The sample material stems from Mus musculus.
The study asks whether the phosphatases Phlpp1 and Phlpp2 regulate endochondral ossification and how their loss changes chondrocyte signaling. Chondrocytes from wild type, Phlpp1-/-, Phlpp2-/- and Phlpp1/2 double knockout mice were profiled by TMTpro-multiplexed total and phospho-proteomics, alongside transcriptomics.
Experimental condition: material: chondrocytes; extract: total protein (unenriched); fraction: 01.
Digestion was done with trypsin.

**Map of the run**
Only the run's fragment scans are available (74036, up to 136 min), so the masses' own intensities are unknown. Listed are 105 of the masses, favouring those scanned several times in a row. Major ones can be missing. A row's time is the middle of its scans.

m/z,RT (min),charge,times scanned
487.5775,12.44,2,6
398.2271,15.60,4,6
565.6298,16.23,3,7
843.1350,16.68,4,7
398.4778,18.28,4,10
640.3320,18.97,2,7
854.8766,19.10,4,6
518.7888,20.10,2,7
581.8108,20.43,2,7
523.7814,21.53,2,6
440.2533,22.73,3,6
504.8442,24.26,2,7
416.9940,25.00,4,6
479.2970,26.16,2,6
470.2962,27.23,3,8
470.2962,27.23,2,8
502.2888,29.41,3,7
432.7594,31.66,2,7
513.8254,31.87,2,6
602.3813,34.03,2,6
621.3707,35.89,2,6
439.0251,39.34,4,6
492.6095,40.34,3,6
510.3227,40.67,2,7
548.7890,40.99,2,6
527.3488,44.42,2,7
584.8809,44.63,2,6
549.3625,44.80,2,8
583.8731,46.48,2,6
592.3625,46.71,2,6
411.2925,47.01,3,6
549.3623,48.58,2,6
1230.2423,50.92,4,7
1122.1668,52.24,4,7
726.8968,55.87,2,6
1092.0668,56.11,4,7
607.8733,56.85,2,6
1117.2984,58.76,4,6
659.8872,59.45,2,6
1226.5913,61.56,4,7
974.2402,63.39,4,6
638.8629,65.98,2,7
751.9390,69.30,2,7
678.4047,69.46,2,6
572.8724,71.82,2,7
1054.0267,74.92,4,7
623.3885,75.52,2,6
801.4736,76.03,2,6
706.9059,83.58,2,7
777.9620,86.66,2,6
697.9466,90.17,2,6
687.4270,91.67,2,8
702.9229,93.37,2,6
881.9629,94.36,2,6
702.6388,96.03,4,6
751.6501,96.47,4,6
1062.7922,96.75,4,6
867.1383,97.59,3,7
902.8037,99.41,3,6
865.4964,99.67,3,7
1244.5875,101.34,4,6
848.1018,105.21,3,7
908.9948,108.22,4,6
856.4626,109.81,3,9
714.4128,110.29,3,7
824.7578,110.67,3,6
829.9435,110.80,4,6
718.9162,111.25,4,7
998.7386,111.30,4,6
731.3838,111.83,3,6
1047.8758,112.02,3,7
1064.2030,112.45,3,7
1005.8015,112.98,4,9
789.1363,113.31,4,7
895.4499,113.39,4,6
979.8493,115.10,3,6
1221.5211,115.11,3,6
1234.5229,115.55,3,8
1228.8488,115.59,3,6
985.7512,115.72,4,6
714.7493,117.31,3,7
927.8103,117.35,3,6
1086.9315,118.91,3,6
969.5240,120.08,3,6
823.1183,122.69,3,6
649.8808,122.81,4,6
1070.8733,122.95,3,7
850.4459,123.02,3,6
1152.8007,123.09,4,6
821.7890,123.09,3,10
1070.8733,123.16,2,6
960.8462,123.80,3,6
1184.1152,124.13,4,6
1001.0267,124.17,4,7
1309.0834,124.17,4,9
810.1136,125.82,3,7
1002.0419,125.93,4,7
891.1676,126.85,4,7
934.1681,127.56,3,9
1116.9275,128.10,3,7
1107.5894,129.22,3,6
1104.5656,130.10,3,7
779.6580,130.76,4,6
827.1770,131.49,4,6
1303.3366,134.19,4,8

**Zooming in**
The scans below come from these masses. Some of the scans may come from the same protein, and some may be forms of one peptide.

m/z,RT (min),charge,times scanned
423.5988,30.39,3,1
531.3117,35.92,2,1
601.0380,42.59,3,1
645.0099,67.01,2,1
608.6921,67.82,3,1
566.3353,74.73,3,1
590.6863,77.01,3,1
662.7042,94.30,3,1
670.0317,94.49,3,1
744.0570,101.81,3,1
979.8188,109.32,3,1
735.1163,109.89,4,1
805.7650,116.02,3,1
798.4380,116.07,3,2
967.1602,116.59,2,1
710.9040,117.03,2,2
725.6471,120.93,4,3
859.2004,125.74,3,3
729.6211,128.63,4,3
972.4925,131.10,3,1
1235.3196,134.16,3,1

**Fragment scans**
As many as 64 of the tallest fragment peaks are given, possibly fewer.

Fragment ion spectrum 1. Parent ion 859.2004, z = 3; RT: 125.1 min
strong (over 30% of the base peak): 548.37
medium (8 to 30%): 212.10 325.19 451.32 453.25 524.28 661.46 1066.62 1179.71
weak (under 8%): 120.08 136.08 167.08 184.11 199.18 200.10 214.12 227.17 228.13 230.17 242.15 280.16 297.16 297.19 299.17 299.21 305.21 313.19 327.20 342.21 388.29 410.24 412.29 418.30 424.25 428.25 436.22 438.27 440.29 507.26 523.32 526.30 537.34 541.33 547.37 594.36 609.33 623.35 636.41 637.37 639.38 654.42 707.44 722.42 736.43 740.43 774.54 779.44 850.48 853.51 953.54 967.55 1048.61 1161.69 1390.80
Top hit: LLGGVTIAQGGVLPNIQAVLLPK[TMTpro]
How sure: secure, 99%
Protein: Histone H2AX (H2ax, P27661) (or a close relative)
Interpreted peaks: {"y1": 451.32, "y2": 548.37, "y3": 661.46, "y4": 774.54, "b2": 227.17, "b5": 440.29, "b6": 541.33, "b7": 654.42, "b9": 853.51, "b11": 967.55, "b12": 1066.62, "b13": 1179.71, "b15": 1390.80, "b6-H2O": 523.32, "b7-H2O": 636.41, "b8-H2O": 707.44, "b12-H2O": 1048.61, "b13-H2O": 1161.69, "a2": 199.18, "a5": 412.29, "PN-CO internal": 184.11, "AQ internal": 200.10, "PN internal": 212.10, "GGV internal": 214.12, "NI internal": 228.13, "IQ internal": 242.15, "QAV internal": 299.17, "IAQ internal": 313.19, "LPN internal": 325.19, "LGGV internal": 327.20, "VLPN internal": 424.25, "LPNI internal": 438.27, "PNIQ internal": 453.25, "PNIQA internal": 524.28, "PNIQAV internal": 623.35, "whole tag": 305.21}

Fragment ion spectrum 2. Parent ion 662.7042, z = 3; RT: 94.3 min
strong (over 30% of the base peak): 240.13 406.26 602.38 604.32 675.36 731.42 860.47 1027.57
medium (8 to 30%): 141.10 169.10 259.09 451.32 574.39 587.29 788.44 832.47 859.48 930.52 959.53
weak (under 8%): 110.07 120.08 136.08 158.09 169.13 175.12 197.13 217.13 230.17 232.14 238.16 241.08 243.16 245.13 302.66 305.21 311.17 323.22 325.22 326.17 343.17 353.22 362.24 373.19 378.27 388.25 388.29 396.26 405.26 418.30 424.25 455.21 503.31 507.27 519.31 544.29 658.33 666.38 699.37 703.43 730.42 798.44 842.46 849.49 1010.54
Top hit: [TMTpro]-TPVEEVPAAIAPFQGR
How sure: secure, 99%
Protein: Splicing factor 3B subunit 3 (Sf3b3, Q921M3)
Interpreted peaks: {"y1": 175.12, "y2": 232.14, "y4": 507.27, "y5": 604.32, "y5 2+": 302.66, "y6": 675.36, "y7": 788.44, "y8": 859.48, "y9": 930.52, "y10": 1027.57, "b1": 406.26, "b2": 503.31, "b3": 602.38, "b4": 731.42, "b5": 860.47, "b6": 959.53, "y1-NH3": 158.09, "y3-NH3": 343.17, "y5-NH3": 587.29, "y6-NH3": 658.33, "y10-NH3": 1010.54, "b5-H2O": 842.46, "a1": 378.27, "a3": 574.39, "a4": 703.43, "a5": 832.47, "PA-CO internal": 141.10, "PA internal": 169.10, "PV-CO internal": 169.13, "PV internal": 197.13, "PF-CO internal": 217.13, "PAA internal": 240.13, "EE-H2O internal": 241.08, "PF internal": 245.13, "EE internal": 259.09, "PVE internal": 326.17, "PAAI internal": 353.22, "PFQ internal": 373.19, "PAAIA internal": 424.25, "PVEE internal": 455.21, "imm F": 120.08, "whole tag": 305.21}

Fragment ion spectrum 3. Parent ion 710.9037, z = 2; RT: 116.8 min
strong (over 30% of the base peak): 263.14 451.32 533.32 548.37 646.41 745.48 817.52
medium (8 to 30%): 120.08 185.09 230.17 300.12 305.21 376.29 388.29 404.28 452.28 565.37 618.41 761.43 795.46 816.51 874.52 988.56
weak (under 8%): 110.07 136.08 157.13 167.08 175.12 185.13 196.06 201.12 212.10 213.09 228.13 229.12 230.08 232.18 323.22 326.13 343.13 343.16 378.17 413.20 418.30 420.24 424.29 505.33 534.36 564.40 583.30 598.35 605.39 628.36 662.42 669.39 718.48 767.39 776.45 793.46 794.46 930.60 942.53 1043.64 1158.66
Top hit: [TMTpro]-VEIVAINDPF
How sure: secure, 99%
Protein: Glyceraldehyde-3-phosphate dehydrogenase (Gapdh, P16858)
Interpreted peaks: {"y2": 263.14, "y3": 378.17, "b1": 404.28, "b2": 533.32, "b3": 646.41, "b4": 745.48, "b5": 816.51, "b7": 1043.64, "b8": 1158.66, "a1": 376.29, "a2": 505.33, "a3": 618.41, "AI-CO internal": 157.13, "DP-CO internal": 185.09, "AI internal": 185.13, "DP internal": 213.09, "IN internal": 228.13, "ND internal": 230.08, "IND internal": 343.16, "imm F": 120.08, "whole tag": 305.21}

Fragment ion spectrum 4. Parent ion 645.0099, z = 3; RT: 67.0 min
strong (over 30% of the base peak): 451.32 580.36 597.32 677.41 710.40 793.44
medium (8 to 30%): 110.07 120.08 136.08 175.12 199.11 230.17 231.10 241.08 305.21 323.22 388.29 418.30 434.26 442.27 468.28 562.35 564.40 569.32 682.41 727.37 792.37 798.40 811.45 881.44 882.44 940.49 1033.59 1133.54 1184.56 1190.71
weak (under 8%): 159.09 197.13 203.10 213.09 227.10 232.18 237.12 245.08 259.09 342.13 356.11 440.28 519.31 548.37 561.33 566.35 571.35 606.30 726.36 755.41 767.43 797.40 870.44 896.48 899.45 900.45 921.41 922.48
Top hit: [TMTpro]-YEITEEDAPEK[TMTpro] selected as M+1
How sure: secure, 99%
Protein: Phosphorylated adapter RNA export protein (Phax, Q9JJT9)
Interpreted peaks: {"y1": 451.32, "y2": 580.36, "y3": 677.41, "b1": 468.28, "b2": 597.32, "b3": 710.40, "b4": 811.45, "b5": 940.49, "b7": 1184.56, "y2-H2O": 562.35, "b4-H2O": 793.44, "b5-H2O": 922.48, "a1": 440.28, "a2": 569.32, "a3": 682.41, "PE-CO internal": 199.11, "TE-CO internal": 203.10, "TE-H2O internal": 213.09, "PE internal": 227.10, "TE internal": 231.10, "EE-H2O internal": 241.08, "ED internal": 245.08, "EE internal": 259.09, "imm Y": 136.08, "whole tag": 305.21}

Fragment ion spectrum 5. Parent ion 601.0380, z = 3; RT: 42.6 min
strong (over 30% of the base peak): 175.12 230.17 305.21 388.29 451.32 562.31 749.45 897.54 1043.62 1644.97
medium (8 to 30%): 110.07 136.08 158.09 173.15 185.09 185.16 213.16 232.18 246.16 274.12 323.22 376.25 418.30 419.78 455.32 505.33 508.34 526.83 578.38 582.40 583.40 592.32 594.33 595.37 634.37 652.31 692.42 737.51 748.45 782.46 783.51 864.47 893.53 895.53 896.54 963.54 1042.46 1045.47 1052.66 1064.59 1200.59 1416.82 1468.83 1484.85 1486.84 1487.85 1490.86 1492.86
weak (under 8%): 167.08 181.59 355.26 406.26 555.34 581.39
Top hit: [TMTpro]-K[TMTpro]TVDGPSGK[TMTpro]
How sure: secure, 99%
Protein: Glyceraldehyde-3-phosphate dehydrogenase (Gapdh, P16858)
Interpreted peaks: {"y1": 451.32, "y2": 508.34, "y3": 595.37, "y4": 692.42, "y5": 749.45, "y6": 864.47, "y7": 963.54, "y8": 1064.59, "b1": 737.51, "b2 2+": 419.78, "b4": 1052.66, "b4 2+": 526.83, "b5 2+": 555.34, "whole tag": 305.21}

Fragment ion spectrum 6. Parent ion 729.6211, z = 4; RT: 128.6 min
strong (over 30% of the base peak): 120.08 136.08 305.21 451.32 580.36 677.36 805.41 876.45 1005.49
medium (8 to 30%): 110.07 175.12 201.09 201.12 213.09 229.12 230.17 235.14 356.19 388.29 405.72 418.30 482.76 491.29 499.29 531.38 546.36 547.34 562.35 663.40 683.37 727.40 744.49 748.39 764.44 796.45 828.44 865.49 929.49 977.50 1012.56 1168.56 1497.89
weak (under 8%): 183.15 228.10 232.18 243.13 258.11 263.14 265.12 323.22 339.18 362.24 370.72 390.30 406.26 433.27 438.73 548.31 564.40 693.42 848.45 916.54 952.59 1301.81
Top hit: [TMTpro]-WGEAGAEYVVESTGVFTTM[Oxidation]EK[TMTpro]
How sure: secure, 99%
Protein: Glyceraldehyde-3-phosphate dehydrogenase (Gapdh, P16858)
Interpreted peaks: {"y1": 451.32, "y2": 580.36, "y3": 727.40, "y4": 828.44, "y5": 929.49, "b1": 491.29, "b2": 548.31, "b3": 677.36, "b4": 748.39, "b5": 805.41, "b6": 876.45, "b7": 1005.49, "b8": 1168.56, "y2-H2O": 562.35, "y3-CH4SO": 663.40, "y4-CH4SO": 764.44, "y4-H2O 2+": 405.72, "y5-CH4SO": 865.49, "y6-CH4SO": 1012.56, "a6": 848.45, "a7": 977.50, "EA internal": 201.09, "VE-CO internal": 201.12, "VE internal": 229.12, "YV-CO internal": 235.14, "GEA internal": 258.11, "YV internal": 263.14, "imm F": 120.08, "imm Y": 136.08, "whole tag": 305.21}

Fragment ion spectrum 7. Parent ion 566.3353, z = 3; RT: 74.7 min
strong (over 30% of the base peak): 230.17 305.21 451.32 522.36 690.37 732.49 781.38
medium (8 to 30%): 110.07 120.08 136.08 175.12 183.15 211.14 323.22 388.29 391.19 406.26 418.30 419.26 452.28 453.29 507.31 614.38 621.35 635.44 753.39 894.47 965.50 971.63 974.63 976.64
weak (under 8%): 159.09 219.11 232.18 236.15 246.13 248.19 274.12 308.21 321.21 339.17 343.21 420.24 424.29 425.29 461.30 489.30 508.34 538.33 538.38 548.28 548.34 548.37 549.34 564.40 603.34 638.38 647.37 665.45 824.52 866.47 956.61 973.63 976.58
Top hit: [TMTpro]-TTNC[Carbamidomethyl]LAPLAK[TMTpro]
How sure: secure, 99%
Protein: Glyceraldehyde-3-phosphate dehydrogenase (Gapdh, P16858) (or a close relative)
Interpreted peaks: {"y1": 451.32, "y2": 522.36, "y3": 635.44, "y4": 732.49, "b1": 406.26, "b2": 507.31, "b3": 621.35, "b4": 781.38, "b5": 894.47, "b6": 965.50, "b2-H2O": 489.30, "b3-H2O": 603.34, "a4": 753.39, "a5": 866.47, "whole tag": 305.21}

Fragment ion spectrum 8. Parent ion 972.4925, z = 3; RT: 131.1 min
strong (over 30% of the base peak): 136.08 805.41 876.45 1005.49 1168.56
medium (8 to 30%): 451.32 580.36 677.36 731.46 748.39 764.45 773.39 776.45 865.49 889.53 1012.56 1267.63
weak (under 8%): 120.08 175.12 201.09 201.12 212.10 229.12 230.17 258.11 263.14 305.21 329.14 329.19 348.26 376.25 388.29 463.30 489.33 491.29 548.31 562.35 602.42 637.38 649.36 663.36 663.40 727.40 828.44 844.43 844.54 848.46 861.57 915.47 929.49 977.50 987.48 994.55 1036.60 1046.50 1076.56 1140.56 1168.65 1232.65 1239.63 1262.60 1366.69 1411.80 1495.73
Same neutral mass as scan 6, in a different charge state, but 2 min later. Shared peaks include that scan's b6, b7, b8, y1, y2, y3, y4 and y5.
Top hit: [TMTpro]-WGEAGAEYVVESTGVFTTM[Oxidation]EK[TMTpro]
How sure: secure, 99%
Protein: Glyceraldehyde-3-phosphate dehydrogenase (Gapdh, P16858)
Interpreted peaks: {"y1": 451.32, "y2": 580.36, "y3": 727.40, "y4": 828.44, "y5": 929.49, "y6": 1076.56, "y8": 1232.65, "b1": 491.29, "b2": 548.31, "b3": 677.36, "b4": 748.39, "b5": 805.41, "b6": 876.45, "b7": 1005.49, "b8": 1168.56, "b9": 1267.63, "b10": 1366.69, "b11": 1495.73, "y2-H2O": 562.35, "y3-CH4SO": 663.40, "y4-CH4SO": 764.45, "y5-CH4SO": 865.49, "y6-CH4SO": 1012.56, "y8-CH4SO": 1168.65, "b7-H2O": 987.48, "a1": 463.30, "a3": 649.36, "a6": 848.46, "a7": 977.50, "a8": 1140.56, "a9": 1239.63, "EA internal": 201.09, "VE-CO internal": 201.12, "VE internal": 229.12, "GEA internal": 258.11, "YV internal": 263.14, "EAGA internal": 329.14, "imm F": 120.08, "imm Y": 136.08, "whole tag": 305.21}
Probable co-eluting peptide: [TMTpro]-ATEGILFFNLELSQMAAPAFEPGR, charge 3, m/z 971.84; its peaks: y1 175.12, y3 329.19, b4 663.36, y7 773.39, b5 776.45, y8 844.43, b6 889.53, y9 915.47, b7 1036.60, y10 1046.50

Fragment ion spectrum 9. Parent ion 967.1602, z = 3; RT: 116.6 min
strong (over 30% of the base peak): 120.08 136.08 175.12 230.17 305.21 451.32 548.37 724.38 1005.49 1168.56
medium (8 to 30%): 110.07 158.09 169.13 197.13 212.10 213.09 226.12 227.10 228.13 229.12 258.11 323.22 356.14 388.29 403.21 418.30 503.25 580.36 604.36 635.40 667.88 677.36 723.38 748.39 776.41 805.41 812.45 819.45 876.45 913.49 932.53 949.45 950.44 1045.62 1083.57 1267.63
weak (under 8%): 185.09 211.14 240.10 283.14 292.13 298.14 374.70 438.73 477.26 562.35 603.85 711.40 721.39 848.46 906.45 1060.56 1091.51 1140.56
Compared with scan 6, this peptide measures about 16.00 Da lighter. The peaks in common include that scan's b3, b4, b5, b6, b7, b8, y1 and y2. Moved by the same mass: scan 6's y3 to 711.40, y4 to 812.45, y5 to 913.49.
Top hit: [TMTpro]-WGEAGAEYVVESTGVFTTMEK[TMTpro]
How sure: secure, 99%
Protein: Glyceraldehyde-3-phosphate dehydrogenase (Gapdh, P16858)
Interpreted peaks: {"y1": 451.32, "y2": 580.36, "y3": 711.40, "y4": 812.45, "y5": 913.49, "y6": 1060.56, "b3": 677.36, "b4": 748.39, "b5": 805.41, "b6": 876.45, "b7": 1005.49, "b8": 1168.56, "b9": 1267.63, "y2-H2O": 562.35, "a6": 848.46, "a8": 1140.56, "VE internal": 229.12, "GEA-H2O internal": 240.10, "GEA internal": 258.11, "imm F": 120.08, "imm Y": 136.08, "whole tag": 305.21}

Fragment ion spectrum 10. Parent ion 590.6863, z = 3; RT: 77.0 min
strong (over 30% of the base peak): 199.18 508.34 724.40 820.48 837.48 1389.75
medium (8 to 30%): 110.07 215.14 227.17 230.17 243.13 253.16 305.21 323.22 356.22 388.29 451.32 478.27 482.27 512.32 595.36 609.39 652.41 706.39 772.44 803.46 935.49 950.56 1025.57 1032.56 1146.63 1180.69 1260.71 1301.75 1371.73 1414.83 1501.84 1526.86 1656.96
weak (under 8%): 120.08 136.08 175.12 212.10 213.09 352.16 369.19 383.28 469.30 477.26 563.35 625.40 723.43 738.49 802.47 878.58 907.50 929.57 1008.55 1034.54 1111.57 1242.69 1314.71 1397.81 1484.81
Top hit: ILELLRPDPNTGK[TMTpro]
How sure: secure, 99%
Protein: Splicing factor 3B subunit 3 (Sf3b3, Q921M3)
Interpreted peaks: {"y1": 451.32, "y2": 508.34, "y3": 609.39, "y4": 723.43, "y5": 820.48, "y7": 1032.56, "y9": 1301.75, "y10": 1414.83, "y11 2+": 772.44, "y12": 1656.96, "b2": 227.17, "b3": 356.22, "b4": 469.30, "b6": 738.49, "b8": 950.56, "y5-H2O": 802.47, "y5-NH3": 803.46, "y10-NH3": 1397.81, "y11-NH3": 1526.86, "a2": 199.18, "RPD internal": 369.19, "LLR internal": 383.28, "LRPD internal": 482.27, "ELLR internal": 512.32, "whole tag": 305.21}

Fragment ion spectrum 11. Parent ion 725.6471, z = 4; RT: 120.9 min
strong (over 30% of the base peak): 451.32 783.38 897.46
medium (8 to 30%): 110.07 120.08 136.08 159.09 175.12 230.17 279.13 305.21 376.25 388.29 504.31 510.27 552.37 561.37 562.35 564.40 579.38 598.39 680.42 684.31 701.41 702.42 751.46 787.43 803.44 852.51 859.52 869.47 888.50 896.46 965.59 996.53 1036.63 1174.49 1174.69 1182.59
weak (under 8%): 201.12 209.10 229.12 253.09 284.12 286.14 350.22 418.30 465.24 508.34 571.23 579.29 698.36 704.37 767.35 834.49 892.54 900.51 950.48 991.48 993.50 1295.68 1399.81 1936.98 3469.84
Top hit: VIHDNFGIVEGLMTTVHAITATQK[TMTpro]
How sure: secure, 99%
Protein: Glyceraldehyde-3-phosphate dehydrogenase (Gapdh, P16858)
Interpreted peaks: {"y1": 451.32, "y2": 579.38, "y3": 680.42, "y4": 751.46, "y5": 852.51, "y6": 965.59, "y7": 1036.63, "y14 2+": 888.50, "b3": 350.22, "b4": 465.24, "b5": 579.29, "b7": 783.38, "b8": 896.46, "y2-H2O": 561.37, "y2-NH3": 562.35, "y5-H2O": 834.49, "TV internal": 201.12, "HA internal": 209.10, "VE internal": 229.12, "HD internal": 253.09, "VEG internal": 286.14, "imm H": 110.07, "imm F": 120.08, "whole tag": 305.21}

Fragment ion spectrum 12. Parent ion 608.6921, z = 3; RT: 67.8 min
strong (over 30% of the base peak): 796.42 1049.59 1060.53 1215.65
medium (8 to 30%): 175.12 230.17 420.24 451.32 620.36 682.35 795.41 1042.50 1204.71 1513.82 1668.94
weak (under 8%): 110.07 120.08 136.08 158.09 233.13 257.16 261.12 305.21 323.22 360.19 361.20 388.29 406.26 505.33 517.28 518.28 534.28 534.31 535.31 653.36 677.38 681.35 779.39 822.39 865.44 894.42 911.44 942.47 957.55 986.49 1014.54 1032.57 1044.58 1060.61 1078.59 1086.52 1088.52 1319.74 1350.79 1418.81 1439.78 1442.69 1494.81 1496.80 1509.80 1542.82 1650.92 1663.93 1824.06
Top hit: [TMTpro]-TVDGPSGK[TMTpro]LWR
How sure: probable, 90%
Protein: Glyceraldehyde-3-phosphate dehydrogenase (Gapdh, P16858)
Interpreted peaks: {"y1": 175.12, "y2": 361.20, "y8": 1204.71, "y9": 1319.74, "y10": 1418.81, "b1": 406.26, "b2": 505.33, "b3": 620.36, "b4": 677.38, "b8": 1350.79, "y1-NH3": 158.09, "precursor": 1824.06, "whole tag": 305.21}

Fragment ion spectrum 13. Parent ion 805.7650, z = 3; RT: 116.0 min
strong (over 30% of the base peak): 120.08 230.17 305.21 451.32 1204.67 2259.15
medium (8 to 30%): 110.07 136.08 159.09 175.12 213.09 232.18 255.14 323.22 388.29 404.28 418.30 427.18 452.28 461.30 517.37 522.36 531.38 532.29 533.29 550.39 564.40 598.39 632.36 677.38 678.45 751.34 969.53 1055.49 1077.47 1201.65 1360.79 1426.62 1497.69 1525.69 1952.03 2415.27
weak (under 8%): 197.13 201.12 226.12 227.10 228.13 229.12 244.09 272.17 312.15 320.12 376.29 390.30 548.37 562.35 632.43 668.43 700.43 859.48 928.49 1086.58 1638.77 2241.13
Top hit: [TMTpro]-FSNTGEDWYVLVGVAK[TMTpro], carrying a sodium ion in place of a proton (+21.982 Da) at an undetermined site
How sure: probable, 90%
Protein: Splicing factor 3B subunit 3 (Sf3b3, Q921M3)
Interpreted peaks: {"y1": 451.32, "y2": 522.36, "y4": 678.45, "b1": 452.28, "b7": 1077.47, "b9": 1426.62, "b10": 1525.69, "b11": 1638.77, "a10": 1497.69, "precursor": 2415.27, "GVA internal": 228.13, "imm F": 120.08, "imm Y": 136.08, "imm W": 159.09, "whole tag": 305.21}

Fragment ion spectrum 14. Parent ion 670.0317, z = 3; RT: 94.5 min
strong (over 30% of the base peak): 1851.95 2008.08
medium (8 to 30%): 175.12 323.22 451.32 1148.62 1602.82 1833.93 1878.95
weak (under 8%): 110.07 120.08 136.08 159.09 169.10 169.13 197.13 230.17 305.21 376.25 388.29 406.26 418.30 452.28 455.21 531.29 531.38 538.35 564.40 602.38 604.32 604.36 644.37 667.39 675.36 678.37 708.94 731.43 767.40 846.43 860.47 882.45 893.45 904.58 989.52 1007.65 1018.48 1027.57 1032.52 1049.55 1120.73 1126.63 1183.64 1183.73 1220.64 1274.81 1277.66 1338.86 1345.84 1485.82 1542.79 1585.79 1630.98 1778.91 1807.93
Against scan 2, this peptide measures about 21.98 Da heavier. Recurring here: scan 2's b1, b3, b4, y1, y5, y6 and y10. Moved by the same mass: scan 2's b5 to 882.45.
Top hit: [TMTpro]-TPVEEVPAAIAPFQGR with a sodium ion in place of a proton (+21.982 Da); the site is not settled
How sure: probable, 90%
Protein: Splicing factor 3B subunit 3 (Sf3b3, Q921M3)
Interpreted peaks: {"y1": 175.12, "y5": 604.32, "y6": 675.36, "y10": 1027.57, "y11": 1126.63, "y12": 1277.66, "y15": 1602.82, "b1": 406.26, "b3": 602.38, "b4": 731.43, "b5": 882.45, "b9": 1220.64, "y15-NH3": 1585.79, "precursor": 2008.08, "imm F": 120.08, "whole tag": 305.21}

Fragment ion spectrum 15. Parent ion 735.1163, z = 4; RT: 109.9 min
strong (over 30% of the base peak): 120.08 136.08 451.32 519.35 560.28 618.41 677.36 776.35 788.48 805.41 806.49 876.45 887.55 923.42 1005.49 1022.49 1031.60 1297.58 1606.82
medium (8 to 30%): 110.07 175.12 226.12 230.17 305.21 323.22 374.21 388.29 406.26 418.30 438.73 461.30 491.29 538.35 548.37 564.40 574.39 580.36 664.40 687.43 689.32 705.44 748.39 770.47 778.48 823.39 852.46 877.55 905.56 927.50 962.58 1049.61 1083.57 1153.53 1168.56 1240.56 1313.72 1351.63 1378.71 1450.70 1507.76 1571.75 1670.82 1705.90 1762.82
Compared with scan 8, the neutral mass is about 21.98 Da heavier. Recurring here: that scan's b3, b4, b5, b6, b7, b8, y1 and y2.
Top hit: [TMTpro]-WGEAGAEYVVESTGVFTTM[Oxidation]EK[TMTpro] and a sodium ion in place of a proton (+21.982 Da), position not fixed by the fragments
How sure: probable, 90%
Protein: Glyceraldehyde-3-phosphate dehydrogenase (Gapdh, P16858)
Interpreted peaks: {"y1": 451.32, "y2": 580.36, "y11": 1571.75, "y12": 1670.82, "b1": 491.29, "b3": 677.36, "b4": 748.39, "b5": 805.41, "b6": 876.45, "b7": 1005.49, "b8": 1168.56, "b14": 1762.82, "y11-CH4SO": 1507.76, "y12-CH4SO": 1606.82, "y13-CH4SO": 1705.90, "y15-H2O 2+": 1022.49, "imm F": 120.08, "imm Y": 136.08, "whole tag": 305.21}

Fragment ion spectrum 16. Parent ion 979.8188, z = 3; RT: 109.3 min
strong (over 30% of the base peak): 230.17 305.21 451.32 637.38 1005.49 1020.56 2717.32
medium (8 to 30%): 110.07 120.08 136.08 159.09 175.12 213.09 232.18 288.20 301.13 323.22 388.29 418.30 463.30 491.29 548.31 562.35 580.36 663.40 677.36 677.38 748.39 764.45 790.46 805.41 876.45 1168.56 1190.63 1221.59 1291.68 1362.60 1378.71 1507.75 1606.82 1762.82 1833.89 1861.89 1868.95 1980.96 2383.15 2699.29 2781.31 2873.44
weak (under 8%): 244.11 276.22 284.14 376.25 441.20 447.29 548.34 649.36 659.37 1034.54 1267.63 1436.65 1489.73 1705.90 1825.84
The same neutral mass as scan 15, at another charge. The peaks in common include that scan's b4, b5, b6, b7, b8, b14, y1 and y2.
Top hit: [TMTpro]-WGEAGAEYVVESTGVFTTM[Oxidation]EK[TMTpro] + a sodium ion in place of a proton (+21.982 Da) (site open)
How sure: probable, 90%
Protein: Glyceraldehyde-3-phosphate dehydrogenase (Gapdh, P16858)
Interpreted peaks: {"y1": 451.32, "y2": 580.36, "b1": 491.29, "b2": 548.31, "b3": 677.36, "b4": 748.39, "b5": 805.41, "b6": 876.45, "b7": 1005.49, "b8": 1168.56, "b9": 1267.63, "b14": 1762.82, "b15": 1861.89, "y2-H2O": 562.35, "y3-CH4SO": 663.40, "y4-CH4SO": 764.45, "y11-CH4SO": 1507.75, "y12-CH4SO": 1606.82, "y13-CH4SO": 1705.90, "y14-CH4SO": 1868.95, "y20-CH4SO": 2383.15, "a1": 463.30, "a3": 649.36, "a15": 1833.89, "imm F": 120.08, "imm Y": 136.08, "imm W": 159.09, "whole tag": 305.21}

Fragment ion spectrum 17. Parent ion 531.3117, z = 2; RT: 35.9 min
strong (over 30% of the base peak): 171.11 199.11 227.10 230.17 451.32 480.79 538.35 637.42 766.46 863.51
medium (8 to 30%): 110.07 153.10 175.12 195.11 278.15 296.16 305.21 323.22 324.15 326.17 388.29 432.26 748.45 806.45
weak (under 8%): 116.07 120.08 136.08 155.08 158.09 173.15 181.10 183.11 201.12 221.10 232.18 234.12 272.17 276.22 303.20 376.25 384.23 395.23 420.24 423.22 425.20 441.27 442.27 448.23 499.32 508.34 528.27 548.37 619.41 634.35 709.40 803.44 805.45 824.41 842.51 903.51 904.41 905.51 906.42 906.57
Top hit: TPPEVSK[TMTpro]
How sure: secure, 99%
Protein: Splicing factor 3B subunit 3 (Sf3b3, Q921M3)
Interpreted peaks: {"y1": 451.32, "y2": 538.35, "y3": 637.42, "y4": 766.46, "y5": 863.51, "y5 2+": 432.26, "y6 2+": 480.79, "b2": 199.11, "b3": 296.16, "b4": 425.20, "y3-H2O": 619.41, "y4-H2O": 748.45, "b2-H2O": 181.10, "b3-H2O": 278.15, "a2": 171.11, "PP internal": 195.11, "PE internal": 227.10, "PPE internal": 324.15, "PEV internal": 326.17, "PPEV internal": 423.22, "whole tag": 305.21}

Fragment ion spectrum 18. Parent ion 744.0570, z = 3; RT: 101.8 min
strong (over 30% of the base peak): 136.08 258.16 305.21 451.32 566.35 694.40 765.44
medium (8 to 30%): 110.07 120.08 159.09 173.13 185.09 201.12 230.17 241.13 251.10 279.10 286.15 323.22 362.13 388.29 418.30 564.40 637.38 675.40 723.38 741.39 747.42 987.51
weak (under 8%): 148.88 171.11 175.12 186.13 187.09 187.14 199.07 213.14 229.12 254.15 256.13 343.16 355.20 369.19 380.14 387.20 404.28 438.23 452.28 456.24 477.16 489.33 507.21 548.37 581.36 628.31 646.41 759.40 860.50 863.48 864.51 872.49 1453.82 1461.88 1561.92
Top hit: WVTTASLLDYDTVAGADK[TMTpro]
How sure: secure, 99%
Protein: Splicing factor 3B subunit 3 (Sf3b3, Q921M3)
Interpreted peaks: {"y1": 451.32, "y2": 566.35, "y3": 637.38, "y4": 694.40, "y5": 765.44, "y6": 864.51, "b2": 286.15, "b3": 387.20, "b7": 759.40, "b8": 872.49, "b9": 987.51, "b3-H2O": 369.19, "b6-H2O": 628.31, "b7-H2O": 741.39, "a2": 258.16, "VA internal": 171.11, "VT-CO internal": 173.13, "VT internal": 201.12, "LD internal": 229.12, "DY-CO internal": 251.10, "DY internal": 279.10, "YDT-H2O internal": 362.13, "YDT internal": 380.14, "LDYD internal": 507.21, "imm Y": 136.08, "imm W": 159.09, "whole tag": 305.21}

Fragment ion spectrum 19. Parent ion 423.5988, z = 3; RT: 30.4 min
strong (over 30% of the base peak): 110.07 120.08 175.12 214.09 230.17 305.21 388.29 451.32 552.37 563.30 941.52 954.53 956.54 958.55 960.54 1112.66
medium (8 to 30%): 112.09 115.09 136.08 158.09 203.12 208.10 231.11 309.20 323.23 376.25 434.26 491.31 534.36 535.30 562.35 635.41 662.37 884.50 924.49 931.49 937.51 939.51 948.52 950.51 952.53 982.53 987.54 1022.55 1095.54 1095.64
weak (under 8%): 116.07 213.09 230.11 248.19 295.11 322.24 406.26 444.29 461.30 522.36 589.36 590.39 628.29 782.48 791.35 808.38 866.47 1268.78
Top hit: unknown

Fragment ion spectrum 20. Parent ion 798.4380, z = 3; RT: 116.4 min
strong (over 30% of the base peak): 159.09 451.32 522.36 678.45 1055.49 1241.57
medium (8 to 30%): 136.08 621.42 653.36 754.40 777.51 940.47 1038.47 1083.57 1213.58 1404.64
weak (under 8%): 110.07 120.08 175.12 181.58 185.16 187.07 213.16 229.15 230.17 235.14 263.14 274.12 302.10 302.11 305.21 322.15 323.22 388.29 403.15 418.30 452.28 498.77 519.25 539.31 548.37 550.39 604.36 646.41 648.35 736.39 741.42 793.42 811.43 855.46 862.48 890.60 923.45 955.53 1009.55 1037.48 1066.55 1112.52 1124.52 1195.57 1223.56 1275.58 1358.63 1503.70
Against scan 13, this peptide measures about 21.98 Da lighter. Recurring here: scan 13's b1, y1, y2 and y4. Moved by the same mass: that scan's b7 to 1055.49, b9 to 1404.64, b10 to 1503.70.
Top hit: [TMTpro]-FSNTGEDWYVLVGVAK[TMTpro]
How sure: secure, 99%
Protein: Splicing factor 3B subunit 3 (Sf3b3, Q921M3)
Interpreted peaks: {"y1": 451.32, "y2": 522.36, "y3": 621.42, "y4": 678.45, "y5": 777.51, "y6": 890.60, "b1": 452.28, "b2": 539.31, "b3": 653.36, "b4": 754.40, "b5": 811.43, "b6": 940.47, "b7": 1055.49, "b8": 1241.57, "b9": 1404.64, "b10": 1503.70, "b4-H2O": 736.39, "b5-H2O": 793.42, "b6-NH3": 923.45, "b7-H2O": 1037.48, "b7-NH3": 1038.47, "b8-H2O": 1223.56, "a8": 1213.58, "VL-CO internal": 185.16, "GE internal": 187.07, "VL internal": 213.16, "YV-CO internal": 235.14, "YV internal": 263.14, "DW-CO internal": 274.12, "GED internal": 302.10, "DW internal": 302.11, "TGED internal": 403.15, "imm F": 120.08, "imm Y": 136.08, "imm W": 159.09, "whole tag": 305.21}

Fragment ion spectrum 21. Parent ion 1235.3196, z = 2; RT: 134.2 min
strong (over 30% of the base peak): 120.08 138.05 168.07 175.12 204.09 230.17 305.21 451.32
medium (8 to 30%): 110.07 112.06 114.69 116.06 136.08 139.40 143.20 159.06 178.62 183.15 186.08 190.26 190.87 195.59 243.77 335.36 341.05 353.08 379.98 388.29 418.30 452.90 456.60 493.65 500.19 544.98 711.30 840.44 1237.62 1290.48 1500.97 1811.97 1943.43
Top hit: unidentified

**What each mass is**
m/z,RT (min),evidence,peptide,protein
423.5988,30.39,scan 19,not assigned,-
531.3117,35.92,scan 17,TPPEVSK[TMTpro],Sf3b3
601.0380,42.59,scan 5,[TMTpro]-K[TMTpro]TVDGPSGK[TMTpro],Gapdh
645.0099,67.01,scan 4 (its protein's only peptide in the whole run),[TMTpro]-YEITEEDAPEK[TMTpro] selected as M+1,Phax (rests on one peptide)
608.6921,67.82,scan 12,[TMTpro]-TVDGPSGK[TMTpro]LWR,Gapdh
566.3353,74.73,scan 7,[TMTpro]-TTNC[Carbamidomethyl]LAPLAK[TMTpro],Gapdh (or a close relative)
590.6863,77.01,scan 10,ILELLRPDPNTGK[TMTpro],Sf3b3
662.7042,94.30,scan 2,[TMTpro]-TPVEEVPAAIAPFQGR,Sf3b3
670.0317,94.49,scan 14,[TMTpro]-TPVEEVPAAIAPFQGR + a sodium ion in place of a proton (+21.982 Da) (site open),Sf3b3
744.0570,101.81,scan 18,WVTTASLLDYDTVAGADK[TMTpro],Sf3b3
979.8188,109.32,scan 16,[TMTpro]-WGEAGAEYVVESTGVFTTM[Oxidation]EK[TMTpro] + a sodium ion in place of a proton (+21.982 Da) (site open),Gapdh
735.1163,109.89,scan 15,[TMTpro]-WGEAGAEYVVESTGVFTTM[Oxidation]EK[TMTpro] + a sodium ion in place of a proton (+21.982 Da) (site open),Gapdh
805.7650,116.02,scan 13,"[TMTpro]-FSNTGEDWYVLVGVAK[TMTpro] and a sodium ion in place of a proton (+21.982 Da), position not fixed by the fragments",Sf3b3
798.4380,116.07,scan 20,[TMTpro]-FSNTGEDWYVLVGVAK[TMTpro],Sf3b3
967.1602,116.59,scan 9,[TMTpro]-WGEAGAEYVVESTGVFTTMEK[TMTpro],Gapdh
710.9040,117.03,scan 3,[TMTpro]-VEIVAINDPF,Gapdh
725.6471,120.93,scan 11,VIHDNFGIVEGLMTTVHAITATQK[TMTpro],Gapdh
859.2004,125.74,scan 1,LLGGVTIAQGGVLPNIQAVLLPK[TMTpro],H2ax (or a close relative)
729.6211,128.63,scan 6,[TMTpro]-WGEAGAEYVVESTGVFTTM[Oxidation]EK[TMTpro],Gapdh
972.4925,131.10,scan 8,[TMTpro]-WGEAGAEYVVESTGVFTTM[Oxidation]EK[TMTpro],Gapdh
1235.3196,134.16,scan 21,not assigned,-

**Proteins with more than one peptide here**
- Scans 2, 10, 13, 14, 17, 18 and 20: 5 peptides of Splicing factor 3B subunit 3 (Sf3b3, Q921M3). These scans cover residues 37-49, 896-911, 943-958, 1032-1049 and 1200-1206 of its 1217 residues.
- Scans 3, 5, 6, 7, 8, 9, 11, 12, 15 and 16: 6 peptides of Glyceraldehyde-3-phosphate dehydrogenase (Gapdh, P16858). These scans cover residues 26-35, 85-105 and 151-195 of its 333 residues. 1 of the peptides could also come from a close relative.